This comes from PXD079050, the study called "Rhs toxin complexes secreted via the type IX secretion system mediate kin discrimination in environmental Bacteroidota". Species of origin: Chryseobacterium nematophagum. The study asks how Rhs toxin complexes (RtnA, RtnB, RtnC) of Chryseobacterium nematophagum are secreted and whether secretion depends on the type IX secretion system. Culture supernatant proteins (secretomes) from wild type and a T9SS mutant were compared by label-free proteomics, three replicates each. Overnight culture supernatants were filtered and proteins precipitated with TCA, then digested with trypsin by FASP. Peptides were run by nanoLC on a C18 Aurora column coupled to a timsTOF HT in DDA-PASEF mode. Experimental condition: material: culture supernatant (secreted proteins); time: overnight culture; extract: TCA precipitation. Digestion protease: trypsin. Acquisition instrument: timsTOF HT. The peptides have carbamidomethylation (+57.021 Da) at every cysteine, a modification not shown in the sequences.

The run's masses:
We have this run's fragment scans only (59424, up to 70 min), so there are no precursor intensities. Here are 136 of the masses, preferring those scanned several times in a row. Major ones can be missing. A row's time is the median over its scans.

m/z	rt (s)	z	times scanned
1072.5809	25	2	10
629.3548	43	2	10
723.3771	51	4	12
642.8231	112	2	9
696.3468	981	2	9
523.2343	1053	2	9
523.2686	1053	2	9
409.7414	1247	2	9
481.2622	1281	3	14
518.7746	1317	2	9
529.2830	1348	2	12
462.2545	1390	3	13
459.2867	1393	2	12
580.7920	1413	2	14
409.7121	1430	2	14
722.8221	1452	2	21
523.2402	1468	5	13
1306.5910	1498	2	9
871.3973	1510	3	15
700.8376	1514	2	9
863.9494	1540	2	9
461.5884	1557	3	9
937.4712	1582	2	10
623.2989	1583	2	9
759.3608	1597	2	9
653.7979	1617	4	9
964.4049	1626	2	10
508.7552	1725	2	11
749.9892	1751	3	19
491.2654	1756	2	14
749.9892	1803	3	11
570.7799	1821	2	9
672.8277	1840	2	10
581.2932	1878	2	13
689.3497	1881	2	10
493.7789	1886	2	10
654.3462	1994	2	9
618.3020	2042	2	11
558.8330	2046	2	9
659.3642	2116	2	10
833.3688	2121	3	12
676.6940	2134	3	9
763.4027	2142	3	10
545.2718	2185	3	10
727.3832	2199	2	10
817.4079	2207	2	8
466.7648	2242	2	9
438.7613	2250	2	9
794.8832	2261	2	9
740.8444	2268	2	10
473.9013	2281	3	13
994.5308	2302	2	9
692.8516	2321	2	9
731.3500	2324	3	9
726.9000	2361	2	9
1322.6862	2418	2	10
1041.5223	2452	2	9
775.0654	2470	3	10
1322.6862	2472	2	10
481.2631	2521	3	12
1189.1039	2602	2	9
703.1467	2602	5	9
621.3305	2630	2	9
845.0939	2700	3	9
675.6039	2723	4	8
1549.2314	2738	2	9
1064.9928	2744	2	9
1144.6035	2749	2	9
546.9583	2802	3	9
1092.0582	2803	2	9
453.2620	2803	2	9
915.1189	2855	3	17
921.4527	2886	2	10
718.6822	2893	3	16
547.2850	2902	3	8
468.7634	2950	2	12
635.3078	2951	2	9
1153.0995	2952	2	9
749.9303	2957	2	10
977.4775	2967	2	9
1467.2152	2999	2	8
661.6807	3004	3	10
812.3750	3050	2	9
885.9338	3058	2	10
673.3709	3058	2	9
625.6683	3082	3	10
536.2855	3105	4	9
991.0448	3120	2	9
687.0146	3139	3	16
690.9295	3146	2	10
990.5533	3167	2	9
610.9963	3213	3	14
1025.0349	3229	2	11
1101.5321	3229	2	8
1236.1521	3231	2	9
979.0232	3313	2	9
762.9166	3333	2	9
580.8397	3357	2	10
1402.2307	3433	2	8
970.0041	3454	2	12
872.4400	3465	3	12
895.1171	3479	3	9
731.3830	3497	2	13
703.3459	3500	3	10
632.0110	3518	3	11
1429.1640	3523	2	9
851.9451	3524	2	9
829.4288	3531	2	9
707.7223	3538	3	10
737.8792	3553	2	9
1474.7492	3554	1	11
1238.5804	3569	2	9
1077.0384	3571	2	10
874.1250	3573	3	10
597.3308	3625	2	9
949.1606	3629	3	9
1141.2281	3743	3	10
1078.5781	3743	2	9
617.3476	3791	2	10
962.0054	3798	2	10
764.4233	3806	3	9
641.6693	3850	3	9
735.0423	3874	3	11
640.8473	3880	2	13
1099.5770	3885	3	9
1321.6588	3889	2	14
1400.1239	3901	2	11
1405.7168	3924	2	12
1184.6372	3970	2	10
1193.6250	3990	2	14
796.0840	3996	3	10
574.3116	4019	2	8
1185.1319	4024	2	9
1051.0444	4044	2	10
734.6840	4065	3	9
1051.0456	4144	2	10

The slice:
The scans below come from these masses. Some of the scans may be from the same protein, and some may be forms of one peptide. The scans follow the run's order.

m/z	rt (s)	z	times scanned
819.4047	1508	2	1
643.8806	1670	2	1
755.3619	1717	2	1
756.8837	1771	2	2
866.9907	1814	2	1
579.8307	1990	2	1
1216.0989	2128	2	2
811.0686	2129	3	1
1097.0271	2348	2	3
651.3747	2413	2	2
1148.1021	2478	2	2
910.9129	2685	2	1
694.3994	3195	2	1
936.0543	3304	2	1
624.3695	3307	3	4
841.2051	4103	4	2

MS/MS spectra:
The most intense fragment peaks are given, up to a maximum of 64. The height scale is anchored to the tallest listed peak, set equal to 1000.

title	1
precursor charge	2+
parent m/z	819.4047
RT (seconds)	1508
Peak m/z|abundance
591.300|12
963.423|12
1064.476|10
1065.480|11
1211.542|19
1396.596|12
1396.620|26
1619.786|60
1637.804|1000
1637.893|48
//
Interpreted peaks: 591.300 (y5), 963.423 (y8), 1064.476 (y9), 1211.542 (y10), 1396.620 (y12), 1637.804 (precursor), 1065.480 (y9 13C)
Peptide matches:
- KINAFTNEEESEVK - 0.90
Source protein: Type 1 glutamine amidotransferase domain-containing protein (D1632_15035, A0A3M7LAY1)

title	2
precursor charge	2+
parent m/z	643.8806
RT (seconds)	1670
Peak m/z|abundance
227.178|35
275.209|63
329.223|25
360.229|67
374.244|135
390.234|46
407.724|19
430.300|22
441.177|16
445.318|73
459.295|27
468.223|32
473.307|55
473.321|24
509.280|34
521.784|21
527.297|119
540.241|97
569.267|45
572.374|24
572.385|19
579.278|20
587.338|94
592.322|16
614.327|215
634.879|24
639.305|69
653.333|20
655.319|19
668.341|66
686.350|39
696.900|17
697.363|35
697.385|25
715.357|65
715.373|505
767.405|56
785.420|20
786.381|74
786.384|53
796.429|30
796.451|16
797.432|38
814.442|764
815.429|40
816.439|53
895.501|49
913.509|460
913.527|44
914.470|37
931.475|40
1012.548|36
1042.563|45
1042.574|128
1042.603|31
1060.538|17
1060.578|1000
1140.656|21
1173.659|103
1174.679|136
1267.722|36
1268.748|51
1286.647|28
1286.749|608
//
Interpreted peaks: 275.209 (y2), 390.234 (y3), 527.297 (y4), 614.327 (y5), 715.373 (y6), 814.442 (y7), 407.724 (y7++), 913.509 (y8), 1060.578 (y9), 1173.659 (y10), 587.338 (y10++), 227.178 (b2), 374.244 (b3), 473.307 (b4), 572.385 (b5), 1012.548 (b9), 1140.656 (b10), 509.280 (y4-H2O), 697.363 (y6-H2O), 796.429 (y7-H2O), 895.501 (y8-H2O), 1042.563 (y9-H2O), 521.784 (y9-H2O++), 445.318 (a4), 634.879 (precursor-H2O++), 1286.749 (precursor), 360.229 (internal LFV), 441.177 (internal TSHD), 459.295 (internal LFVV), 468.223 (internal SHDK)
Peptide matches:
- ILFVVTSHDKK - 0.99
Source protein: Type 1 glutamine amidotransferase domain-containing protein (D1632_15035, A0A3M7LAY1)

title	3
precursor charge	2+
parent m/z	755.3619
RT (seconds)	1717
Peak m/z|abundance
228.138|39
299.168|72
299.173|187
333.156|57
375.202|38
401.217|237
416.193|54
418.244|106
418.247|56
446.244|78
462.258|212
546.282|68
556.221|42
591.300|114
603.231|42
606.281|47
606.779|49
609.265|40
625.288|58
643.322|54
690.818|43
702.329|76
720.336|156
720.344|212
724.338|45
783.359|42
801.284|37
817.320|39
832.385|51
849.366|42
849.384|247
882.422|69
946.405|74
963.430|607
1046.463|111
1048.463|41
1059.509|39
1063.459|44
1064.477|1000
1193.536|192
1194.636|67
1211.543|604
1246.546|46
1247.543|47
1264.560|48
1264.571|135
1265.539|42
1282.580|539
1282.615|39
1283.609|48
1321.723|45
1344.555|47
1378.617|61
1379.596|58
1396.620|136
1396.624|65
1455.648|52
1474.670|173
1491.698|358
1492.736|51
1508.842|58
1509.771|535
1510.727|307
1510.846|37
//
Against scan 1, the neutral mass is about 128.09 Da lighter. The peaks in common include scan 1's y5, y8, y9, y10 and y12.
Interpreted peaks: 462.258 (y4), 591.300 (y5), 720.344 (y6), 849.384 (y7), 963.430 (y8), 1064.477 (y9), 1211.543 (y10), 606.281 (y10++), 1282.580 (y11), 1396.624 (y12), 228.138 (b2), 299.173 (b3), 446.244 (b4), 1048.463 (b9), 702.329 (y6-H2O), 416.193 (y7-H2O++), 946.405 (y8-NH3), 1046.463 (y9-H2O), 1193.536 (y10-H2O), 1264.571 (y11-H2O), 1265.539 (y11-NH3), 1378.617 (y12-H2O), 1379.596 (y12-NH3), 643.322 (b6-H2O), 1246.546 (b11-H2O), 418.247 (a4), 333.156 (internal NAF), 606.779 (y10++ 13C), 1247.543 (b11-H2O 13C)
Peptide matches:
- INAFTNEEESEVK - 0.99
Source protein: Type 1 glutamine amidotransferase domain-containing protein (D1632_15035, A0A3M7LAY1)

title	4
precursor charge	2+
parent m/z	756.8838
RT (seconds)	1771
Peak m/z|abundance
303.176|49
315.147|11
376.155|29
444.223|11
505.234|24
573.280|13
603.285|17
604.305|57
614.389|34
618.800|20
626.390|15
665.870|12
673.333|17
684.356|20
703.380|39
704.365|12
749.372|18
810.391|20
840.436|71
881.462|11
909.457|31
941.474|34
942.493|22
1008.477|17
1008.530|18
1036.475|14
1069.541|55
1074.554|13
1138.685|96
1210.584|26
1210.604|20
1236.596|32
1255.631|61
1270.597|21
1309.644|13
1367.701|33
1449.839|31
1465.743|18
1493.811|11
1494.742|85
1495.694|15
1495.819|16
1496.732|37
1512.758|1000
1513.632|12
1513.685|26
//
Interpreted peaks: 303.176 (y2), 505.234 (y4), 604.305 (y5), 703.380 (y6), 840.436 (y7), 941.474 (y8), 1069.541 (y9), 1255.631 (y10), 444.223 (b4), 673.333 (b6), 810.391 (b7), 909.457 (b8), 1008.530 (b9), 1210.584 (b11), 704.365 (y12-H2O++), 881.462 (a8), 1512.758 (precursor)
Peptide matches:
- SGLWQTHVVSDQR - 0.99
Source protein: Type 1 glutamine amidotransferase domain-containing protein (D1632_15035, A0A3M7LAY1)

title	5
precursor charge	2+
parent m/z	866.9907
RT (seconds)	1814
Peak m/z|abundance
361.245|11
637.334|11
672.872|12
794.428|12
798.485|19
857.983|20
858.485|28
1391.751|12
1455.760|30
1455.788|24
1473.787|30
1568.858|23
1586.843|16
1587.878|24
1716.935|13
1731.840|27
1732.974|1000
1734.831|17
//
Interpreted peaks: none made
Peptide matches: no reliable match

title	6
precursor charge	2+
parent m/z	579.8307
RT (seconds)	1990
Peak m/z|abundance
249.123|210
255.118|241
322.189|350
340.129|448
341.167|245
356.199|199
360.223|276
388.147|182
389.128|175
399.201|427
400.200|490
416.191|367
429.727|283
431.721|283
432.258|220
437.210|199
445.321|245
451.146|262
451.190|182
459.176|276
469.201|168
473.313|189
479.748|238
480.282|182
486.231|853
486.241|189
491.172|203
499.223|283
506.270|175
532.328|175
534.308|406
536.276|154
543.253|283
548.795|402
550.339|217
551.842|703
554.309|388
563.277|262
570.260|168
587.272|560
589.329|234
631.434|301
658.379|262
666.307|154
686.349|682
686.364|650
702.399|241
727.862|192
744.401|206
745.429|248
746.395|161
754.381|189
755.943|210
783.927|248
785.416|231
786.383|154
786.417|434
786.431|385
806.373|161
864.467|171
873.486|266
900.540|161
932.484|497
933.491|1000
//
Against scan 2, the neutral mass is about 128.10 Da lighter. Shared peaks include scan 2's b4. Moved by the same mass: scan 2's y4 to 399.201 (y3 here), y5 to 486.231 (y4 here), y7 to 686.349 (y6 here), y8 to 785.416 (y7 here), y9 to 932.484 (y8 here).
Interpreted peaks: 399.201 (y3), 486.231 (y4), 686.349 (y6), 785.416 (y7), 932.484 (y8), 473.313 (b4), 469.201 (y4-NH3), 445.321 (a4)
Peptide matches:
- ILFVVTSHDK - 0.99
Source protein: Type 1 glutamine amidotransferase domain-containing protein (D1632_15035, A0A3M7LAY1)

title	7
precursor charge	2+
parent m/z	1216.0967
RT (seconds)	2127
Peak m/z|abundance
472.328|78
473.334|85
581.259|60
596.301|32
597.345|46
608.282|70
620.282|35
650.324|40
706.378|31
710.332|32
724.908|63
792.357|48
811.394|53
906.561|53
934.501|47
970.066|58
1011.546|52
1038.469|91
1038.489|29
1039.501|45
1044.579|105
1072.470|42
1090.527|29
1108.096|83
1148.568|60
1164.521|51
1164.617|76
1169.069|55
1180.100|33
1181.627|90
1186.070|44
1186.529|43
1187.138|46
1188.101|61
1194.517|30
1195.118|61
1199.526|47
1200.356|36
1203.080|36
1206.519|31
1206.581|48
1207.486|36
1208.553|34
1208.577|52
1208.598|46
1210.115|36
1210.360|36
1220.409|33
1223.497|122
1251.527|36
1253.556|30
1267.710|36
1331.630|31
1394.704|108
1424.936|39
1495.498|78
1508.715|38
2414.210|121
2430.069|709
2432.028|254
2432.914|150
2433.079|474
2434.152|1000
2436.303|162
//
Interpreted peaks: 472.328 (y4), 1044.579 (y10), 1181.627 (y11), 1508.715 (y14), 1090.527 (y21++), 608.282 (b6), 1038.489 (b10), 1164.617 (y11-NH3), 792.357 (b8-H2O)
Peptide matches:
- HNLGADTTLDPDHPTSATDLALR - 0.90
Source protein: Uncharacterized protein (D1632_01870, A0A3M7LDF6)

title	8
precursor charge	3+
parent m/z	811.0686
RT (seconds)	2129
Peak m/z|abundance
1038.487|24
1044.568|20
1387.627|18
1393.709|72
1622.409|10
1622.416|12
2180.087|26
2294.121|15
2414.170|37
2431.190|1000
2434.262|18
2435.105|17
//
Interpreted peaks: 1044.568 (y10), 1393.709 (y13), 2180.087 (y21), 2294.121 (y22), 1038.487 (b10), 1387.627 (b13), 2431.190 (precursor)
Peptide matches:
- HNLGADTTLDPDHPTSATDLALR - 0.60
Source protein: Uncharacterized protein (D1632_01870, A0A3M7LDF6), if the peptide is right

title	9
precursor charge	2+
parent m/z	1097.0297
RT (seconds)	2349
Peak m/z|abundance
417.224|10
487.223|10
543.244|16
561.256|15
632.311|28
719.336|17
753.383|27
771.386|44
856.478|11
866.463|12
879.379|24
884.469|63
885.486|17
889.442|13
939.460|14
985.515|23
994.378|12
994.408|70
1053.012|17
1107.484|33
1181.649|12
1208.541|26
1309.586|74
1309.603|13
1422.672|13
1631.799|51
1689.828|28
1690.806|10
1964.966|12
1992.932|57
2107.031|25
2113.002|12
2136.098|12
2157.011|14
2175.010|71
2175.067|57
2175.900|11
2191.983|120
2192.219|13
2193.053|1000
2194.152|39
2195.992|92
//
Interpreted peaks: 417.224 (y4), 632.311 (y6), 719.336 (y7), 879.379 (y8), 994.408 (y9), 1107.484 (y10), 1208.541 (y11), 1309.586 (y12), 1422.672 (y13), 1689.828 (y16), 939.460 (y18++), 1992.932 (y19), 561.256 (b6), 771.386 (b8), 884.469 (b9), 985.515 (b10), 543.244 (b6-H2O), 753.383 (b8-H2O), 866.463 (b9-H2O), 1181.649 (b12-H2O), 856.478 (a9), 2193.053 (precursor)
Peptide matches:
- TVDTSGPIITTLDCSNTANGR - 0.99
Source protein: Uncharacterized protein (D1632_01870, A0A3M7LDF6)

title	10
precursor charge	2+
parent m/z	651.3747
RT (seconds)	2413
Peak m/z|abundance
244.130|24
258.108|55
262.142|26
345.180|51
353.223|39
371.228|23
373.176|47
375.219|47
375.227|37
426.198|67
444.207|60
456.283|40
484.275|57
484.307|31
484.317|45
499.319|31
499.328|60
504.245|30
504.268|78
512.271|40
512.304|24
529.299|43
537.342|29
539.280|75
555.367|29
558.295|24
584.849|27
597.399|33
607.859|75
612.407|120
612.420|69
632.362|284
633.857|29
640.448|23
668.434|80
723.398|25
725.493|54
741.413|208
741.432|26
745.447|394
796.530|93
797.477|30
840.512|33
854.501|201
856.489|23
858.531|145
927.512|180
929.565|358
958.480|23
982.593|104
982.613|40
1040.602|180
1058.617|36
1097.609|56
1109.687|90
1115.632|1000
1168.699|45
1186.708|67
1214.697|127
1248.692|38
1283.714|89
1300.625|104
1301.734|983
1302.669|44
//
Interpreted peaks: 262.142 (y2), 375.227 (y3), 504.268 (y4), 632.362 (y5), 745.447 (y6), 858.531 (y7), 929.565 (y8), 1058.617 (y9), 1115.632 (y10), 1214.697 (y11), 607.859 (y11++), 244.130 (b3), 373.176 (b4), 444.207 (b5), 927.512 (b9), 1040.602 (b10), 1168.699 (b11), 584.849 (b11++), 840.512 (y7-H2O), 456.283 (y8-H2O++), 1097.609 (y10-H2O), 426.198 (b5-H2O), 539.280 (b6-H2O), 345.180 (a4), 1301.734 (precursor), 258.108 (internal GEA), 371.228 (internal LKE), 484.317 (internal ILKE), 499.328 (internal KELK)
Peptide matches:
- SVGEAILKELKN(+0.98) - 0.99
Source protein: Type 1 glutamine amidotransferase domain-containing protein (D1632_15035, A0A3M7LAY1)

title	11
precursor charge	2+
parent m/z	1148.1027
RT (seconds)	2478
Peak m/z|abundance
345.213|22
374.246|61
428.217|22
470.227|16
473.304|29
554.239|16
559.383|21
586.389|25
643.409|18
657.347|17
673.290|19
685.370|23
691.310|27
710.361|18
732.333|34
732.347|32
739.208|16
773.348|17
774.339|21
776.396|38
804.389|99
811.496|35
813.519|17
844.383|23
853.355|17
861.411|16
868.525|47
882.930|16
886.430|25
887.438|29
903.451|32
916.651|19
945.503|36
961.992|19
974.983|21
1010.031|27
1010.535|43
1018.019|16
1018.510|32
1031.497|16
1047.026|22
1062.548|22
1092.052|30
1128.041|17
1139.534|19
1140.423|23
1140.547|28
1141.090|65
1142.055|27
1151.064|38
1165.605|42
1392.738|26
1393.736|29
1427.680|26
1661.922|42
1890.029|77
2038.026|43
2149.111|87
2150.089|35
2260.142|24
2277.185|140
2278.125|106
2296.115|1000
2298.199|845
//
Interpreted peaks: 374.246 (y3), 473.304 (y4), 586.389 (y5), 643.409 (y6), 811.496 (y8), 868.525 (y9), 1165.605 (y11), 1392.738 (y14), 1661.922 (y17), 1890.029 (y19), 945.503 (y19++), 1010.031 (y20++), 691.310 (b6), 804.389 (b7), 903.451 (b8), 1031.497 (b10), 1427.680 (b13), 1018.510 (b20++), 2149.111 (b21), 673.290 (b6-H2O), 886.430 (b8-NH3), 776.396 (a7), 1010.535 (y20++ 13C), 1393.736 (y14 13C)
Peptide matches:
- IYENNGIVAGVCHGPAGLVNIK - 0.99
Source protein: Type 1 glutamine amidotransferase domain-containing protein (D1632_15035, A0A3M7LAY1)

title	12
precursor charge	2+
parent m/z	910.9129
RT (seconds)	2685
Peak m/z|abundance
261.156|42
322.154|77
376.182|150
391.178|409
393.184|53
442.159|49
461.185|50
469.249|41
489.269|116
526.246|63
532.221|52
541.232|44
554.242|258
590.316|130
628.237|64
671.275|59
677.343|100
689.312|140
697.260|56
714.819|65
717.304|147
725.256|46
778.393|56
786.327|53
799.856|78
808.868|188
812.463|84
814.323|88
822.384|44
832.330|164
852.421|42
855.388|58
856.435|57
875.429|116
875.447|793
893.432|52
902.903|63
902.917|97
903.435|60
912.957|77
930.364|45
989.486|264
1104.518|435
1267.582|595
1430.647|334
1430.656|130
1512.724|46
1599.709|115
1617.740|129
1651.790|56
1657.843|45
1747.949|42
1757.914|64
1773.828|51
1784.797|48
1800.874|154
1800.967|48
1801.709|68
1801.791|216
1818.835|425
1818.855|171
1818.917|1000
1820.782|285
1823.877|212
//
Interpreted peaks: 261.156 (y3), 376.182 (y4), 489.269 (y5), 590.316 (y6), 677.343 (y7), 778.393 (y8), 875.447 (y9), 989.486 (y10), 1104.518 (y11), 1267.582 (y12), 1430.647 (y13), 808.868 (y14++), 391.178 (b3), 554.242 (b4), 717.304 (b5), 832.330 (b6), 1599.709 (y14-NH3), 799.856 (y14-H2O++), 814.323 (b6-H2O), 526.246 (a4), 689.312 (a5), 442.159 (internal YYD), 628.237 (internal WYYD)
Peptide matches:
- GFWYYDNPTSTIDGGK - 0.99
Source protein: Uncharacterized protein (D1632_01870, A0A3M7LDF6)

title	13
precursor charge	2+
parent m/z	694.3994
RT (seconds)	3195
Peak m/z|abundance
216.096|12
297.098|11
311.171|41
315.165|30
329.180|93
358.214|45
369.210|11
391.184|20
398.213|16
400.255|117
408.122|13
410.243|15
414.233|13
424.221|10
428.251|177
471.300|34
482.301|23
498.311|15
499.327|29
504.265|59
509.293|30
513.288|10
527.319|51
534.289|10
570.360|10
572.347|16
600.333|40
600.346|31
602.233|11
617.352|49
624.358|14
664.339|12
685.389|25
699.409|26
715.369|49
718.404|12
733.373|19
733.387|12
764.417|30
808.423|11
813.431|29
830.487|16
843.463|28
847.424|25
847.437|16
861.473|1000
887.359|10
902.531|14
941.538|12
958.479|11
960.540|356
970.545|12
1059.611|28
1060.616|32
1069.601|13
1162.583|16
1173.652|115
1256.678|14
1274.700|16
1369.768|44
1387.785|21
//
Interpreted peaks: 391.184 (y3), 504.265 (y4), 617.352 (y5), 764.417 (y6), 861.473 (y7), 960.540 (y8), 1059.611 (y9), 1173.652 (y10), 1274.700 (y11), 329.180 (b3), 428.251 (b4), 527.319 (b5), 843.463 (y7-H2O), 1256.678 (y11-H2O), 311.171 (b3-H2O), 410.243 (b4-H2O), 400.255 (a4), 499.327 (a5), 685.389 (precursor-H2O++), 1387.785 (precursor), 216.096 (internal TN), 315.165 (internal TNV), 358.214 (internal PFL), 414.233 (internal TNVV), 471.300 (internal PFLL), 715.369 (internal PFLLED), 1060.616 (y9 13C)
Peptide matches:
- LTNVVPFLLEDK - 0.99
Source protein: Type 1 glutamine amidotransferase domain-containing protein (D1632_15035, A0A3M7LAY1)

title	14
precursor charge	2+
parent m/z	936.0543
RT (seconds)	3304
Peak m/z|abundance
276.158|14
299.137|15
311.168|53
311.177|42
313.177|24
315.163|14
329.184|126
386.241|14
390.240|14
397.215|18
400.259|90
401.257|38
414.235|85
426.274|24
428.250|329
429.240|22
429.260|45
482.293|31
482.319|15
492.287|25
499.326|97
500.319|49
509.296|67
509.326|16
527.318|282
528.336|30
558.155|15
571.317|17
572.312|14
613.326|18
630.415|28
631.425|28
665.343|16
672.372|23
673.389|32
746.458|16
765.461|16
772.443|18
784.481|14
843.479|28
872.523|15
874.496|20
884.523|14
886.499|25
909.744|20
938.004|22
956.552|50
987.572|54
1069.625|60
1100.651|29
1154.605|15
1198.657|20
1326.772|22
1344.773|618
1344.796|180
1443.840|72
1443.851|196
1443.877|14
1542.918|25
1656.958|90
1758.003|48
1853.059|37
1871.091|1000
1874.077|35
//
Against scan 13, the neutral mass is about 483.31 Da heavier. The peaks in common include scan 13's b3, b4 and b5. Moved by the same mass: scan 13's y3 to 874.496 (y7 here), y4 to 987.572 (y8 here), y5 to 1100.651 (y9 here), y7 to 1344.773 (y11 here), y8 to 1443.851 (y12 here).
Interpreted peaks: 276.158 (y2), 630.415 (y5), 874.496 (y7), 987.572 (y8), 1100.651 (y9), 1344.773 (y11), 1443.851 (y12), 1542.918 (y13), 1656.958 (y14), 1758.003 (y15), 329.184 (b3), 428.250 (b4), 527.318 (b5), 884.523 (b8), 1326.772 (y11-H2O), 311.168 (b3-H2O), 499.326 (a5), 1871.091 (precursor), 414.235 (internal TNVV)
Peptide matches:
- LTNVVPFLLEDKLIEK - 0.99
Source protein: Type 1 glutamine amidotransferase domain-containing protein (D1632_15035, A0A3M7LAY1)

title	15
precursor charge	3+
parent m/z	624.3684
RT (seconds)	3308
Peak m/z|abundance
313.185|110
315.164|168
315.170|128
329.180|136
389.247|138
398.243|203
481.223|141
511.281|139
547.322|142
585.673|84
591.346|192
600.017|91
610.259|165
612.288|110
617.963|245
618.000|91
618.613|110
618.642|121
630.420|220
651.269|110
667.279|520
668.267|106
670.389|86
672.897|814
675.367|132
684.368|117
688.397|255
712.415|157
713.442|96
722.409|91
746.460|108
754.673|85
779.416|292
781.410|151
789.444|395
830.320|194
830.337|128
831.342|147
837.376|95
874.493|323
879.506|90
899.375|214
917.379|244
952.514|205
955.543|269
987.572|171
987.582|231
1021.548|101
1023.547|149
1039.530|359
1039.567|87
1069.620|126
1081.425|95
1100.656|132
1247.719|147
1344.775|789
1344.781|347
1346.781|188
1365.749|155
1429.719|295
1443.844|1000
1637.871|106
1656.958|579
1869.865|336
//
The same neutral mass as scan 14, in a different charge state and at about the same time. Shared peaks include that scan's b3, y5, y7, y8, y9, y11, y12 and y14.
Interpreted peaks: 630.420 (y5), 874.493 (y7), 987.572 (y8), 1100.656 (y9), 1247.719 (y10), 1344.775 (y11), 672.897 (y11++), 1443.844 (y12), 1656.958 (y14), 879.506 (y15++), 329.180 (b3), 313.185 (internal NVV), 315.164 (internal TNV)
Peptide matches:
- LTNVVPFLLEDKLIEK - 0.99
Source protein: Type 1 glutamine amidotransferase domain-containing protein (D1632_15035, A0A3M7LAY1)

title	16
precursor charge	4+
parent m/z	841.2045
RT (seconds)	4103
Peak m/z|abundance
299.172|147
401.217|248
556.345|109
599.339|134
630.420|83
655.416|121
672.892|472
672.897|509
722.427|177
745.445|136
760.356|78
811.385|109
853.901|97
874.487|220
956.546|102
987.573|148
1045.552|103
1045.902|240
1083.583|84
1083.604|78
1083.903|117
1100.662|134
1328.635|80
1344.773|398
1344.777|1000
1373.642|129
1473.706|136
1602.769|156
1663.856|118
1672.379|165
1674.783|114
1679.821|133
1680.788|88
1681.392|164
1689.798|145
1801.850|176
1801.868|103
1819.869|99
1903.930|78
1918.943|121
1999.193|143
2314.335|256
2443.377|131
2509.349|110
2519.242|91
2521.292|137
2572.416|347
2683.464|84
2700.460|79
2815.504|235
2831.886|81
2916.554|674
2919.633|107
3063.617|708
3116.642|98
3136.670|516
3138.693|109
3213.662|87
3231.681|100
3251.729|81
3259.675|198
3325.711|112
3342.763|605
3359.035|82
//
Compared with scan 14, the neutral mass is about 1490.69 Da heavier. Shared peaks include that scan's y5, y7, y8, y9 and y11. Moved by the same mass: scan 14's b3 to 1819.869 (b16 here), b4 to 1918.943 (b17 here).
Interpreted peaks: 630.420 (y5), 745.445 (y6), 874.487 (y7), 987.573 (y8), 1100.662 (y9), 1344.777 (y11), 672.892 (y11++), 722.427 (y12++), 1999.193 (y17), 2314.335 (y20), 2443.377 (y21), 2572.416 (y22), 2815.504 (y24), 2916.554 (y25), 3063.617 (y26), 1045.552 (y27+++), 1083.583 (y28+++), 299.172 (b3), 1819.869 (b16), 1918.943 (b17), 2683.464 (y23-H2O), 3116.642 (y27-H2O), 3231.681 (y28-NH3), 1801.868 (b16-H2O), 1681.392 (precursor++)
Peptide matches:
- INAFTNEEESEVKLTNVVPFLLEDKLIEK - 0.99
Source protein: Type 1 glutamine amidotransferase domain-containing protein (D1632_15035, A0A3M7LAY1)

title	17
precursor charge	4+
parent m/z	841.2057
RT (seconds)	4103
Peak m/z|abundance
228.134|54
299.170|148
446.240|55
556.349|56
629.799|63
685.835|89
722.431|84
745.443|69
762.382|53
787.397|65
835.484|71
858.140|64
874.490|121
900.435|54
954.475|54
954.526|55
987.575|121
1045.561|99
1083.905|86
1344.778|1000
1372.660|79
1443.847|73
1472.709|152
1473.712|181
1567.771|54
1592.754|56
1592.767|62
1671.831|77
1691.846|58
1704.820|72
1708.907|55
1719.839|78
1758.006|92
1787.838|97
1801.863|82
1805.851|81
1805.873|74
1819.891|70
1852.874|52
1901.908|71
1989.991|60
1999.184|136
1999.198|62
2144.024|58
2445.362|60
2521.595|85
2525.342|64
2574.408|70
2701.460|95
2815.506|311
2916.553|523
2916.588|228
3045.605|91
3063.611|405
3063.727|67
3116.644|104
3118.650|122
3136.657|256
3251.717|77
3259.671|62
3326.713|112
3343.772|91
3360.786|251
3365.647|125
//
The same precursor as scan 16 and at about the same time. The peaks in common include that scan's y8, y11, y12++, y17, y24, y25, y26 and y27+++.
Interpreted peaks: 745.443 (y6), 874.490 (y7), 987.575 (y8), 1344.778 (y11), 1443.847 (y12), 722.431 (y12++), 1758.006 (y15), 1999.184 (y17), 858.140 (y22+++), 2701.460 (y23), 2815.506 (y24), 2916.553 (y25), 3063.611 (y26), 1045.561 (y27+++), 228.134 (b2), 299.170 (b3), 446.240 (b4), 1819.891 (b16), 3045.605 (y26-H2O), 3116.644 (y27-H2O), 1801.863 (b16-H2O), 1901.908 (b17-NH3)
Peptide matches:
- INAFTNEEESEVKLTNVVPFLLEDKLIEK - 0.99
Source protein: Type 1 glutamine amidotransferase domain-containing protein (D1632_15035, A0A3M7LAY1)

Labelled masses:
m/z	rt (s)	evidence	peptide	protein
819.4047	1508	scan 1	KINAFTNEEESEVK	Type 1 glutamine amidotransferase domain-containing protein (A0A3M7LAY1)
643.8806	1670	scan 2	ILFVVTSHDKK	Type 1 glutamine amidotransferase domain-containing protein (A0A3M7LAY1)
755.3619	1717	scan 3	INAFTNEEESEVK	Type 1 glutamine amidotransferase domain-containing protein (A0A3M7LAY1)
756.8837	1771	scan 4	SGLWQTHVVSDQR	Type 1 glutamine amidotransferase domain-containing protein (A0A3M7LAY1)
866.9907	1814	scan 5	no label	-
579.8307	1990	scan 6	ILFVVTSHDK	Type 1 glutamine amidotransferase domain-containing protein (A0A3M7LAY1)
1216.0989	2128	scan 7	HNLGADTTLDPDHPTSATDLALR	Uncharacterized protein (A0A3M7LDF6)
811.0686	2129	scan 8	HNLGADTTLDPDHPTSATDLALR (uncertain)	Uncharacterized protein (A0A3M7LDF6), if the peptide is right
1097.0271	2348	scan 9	TVDTSGPIITTLDCSNTANGR	Uncharacterized protein (A0A3M7LDF6)
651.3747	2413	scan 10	SVGEAILKELKN(+0.98)	Type 1 glutamine amidotransferase domain-containing protein (A0A3M7LAY1)
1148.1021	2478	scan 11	IYENNGIVAGVCHGPAGLVNIK	Type 1 glutamine amidotransferase domain-containing protein (A0A3M7LAY1)
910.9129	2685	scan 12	GFWYYDNPTSTIDGGK	Uncharacterized protein (A0A3M7LDF6)
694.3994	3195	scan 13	LTNVVPFLLEDK	Type 1 glutamine amidotransferase domain-containing protein (A0A3M7LAY1)
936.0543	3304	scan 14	LTNVVPFLLEDKLIEK	Type 1 glutamine amidotransferase domain-containing protein (A0A3M7LAY1)
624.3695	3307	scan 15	LTNVVPFLLEDKLIEK	Type 1 glutamine amidotransferase domain-containing protein (A0A3M7LAY1)
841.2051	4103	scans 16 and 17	INAFTNEEESEVKLTNVVPFLLEDKLIEK	Type 1 glutamine amidotransferase domain-containing protein (A0A3M7LAY1)

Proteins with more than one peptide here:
- Scans 1, 2, 3, 4, 6, 10, 11, 13, 14, 15, 16 and 17: 10 peptides of Type 1 glutamine amidotransferase domain-containing protein (D1632_15035, A0A3M7LAY1). These scans cover residues 5-15, 120-141, 153-182, 189-201 and 213-224 of its 224 residues.
- Scans 7, 9 and 12: 3 peptides of Uncharacterized protein (D1632_01870, A0A3M7LDF6). These scans cover residues 101-116, 232-252 and 360-382 of its 527 residues. Scan 8 may belong here too.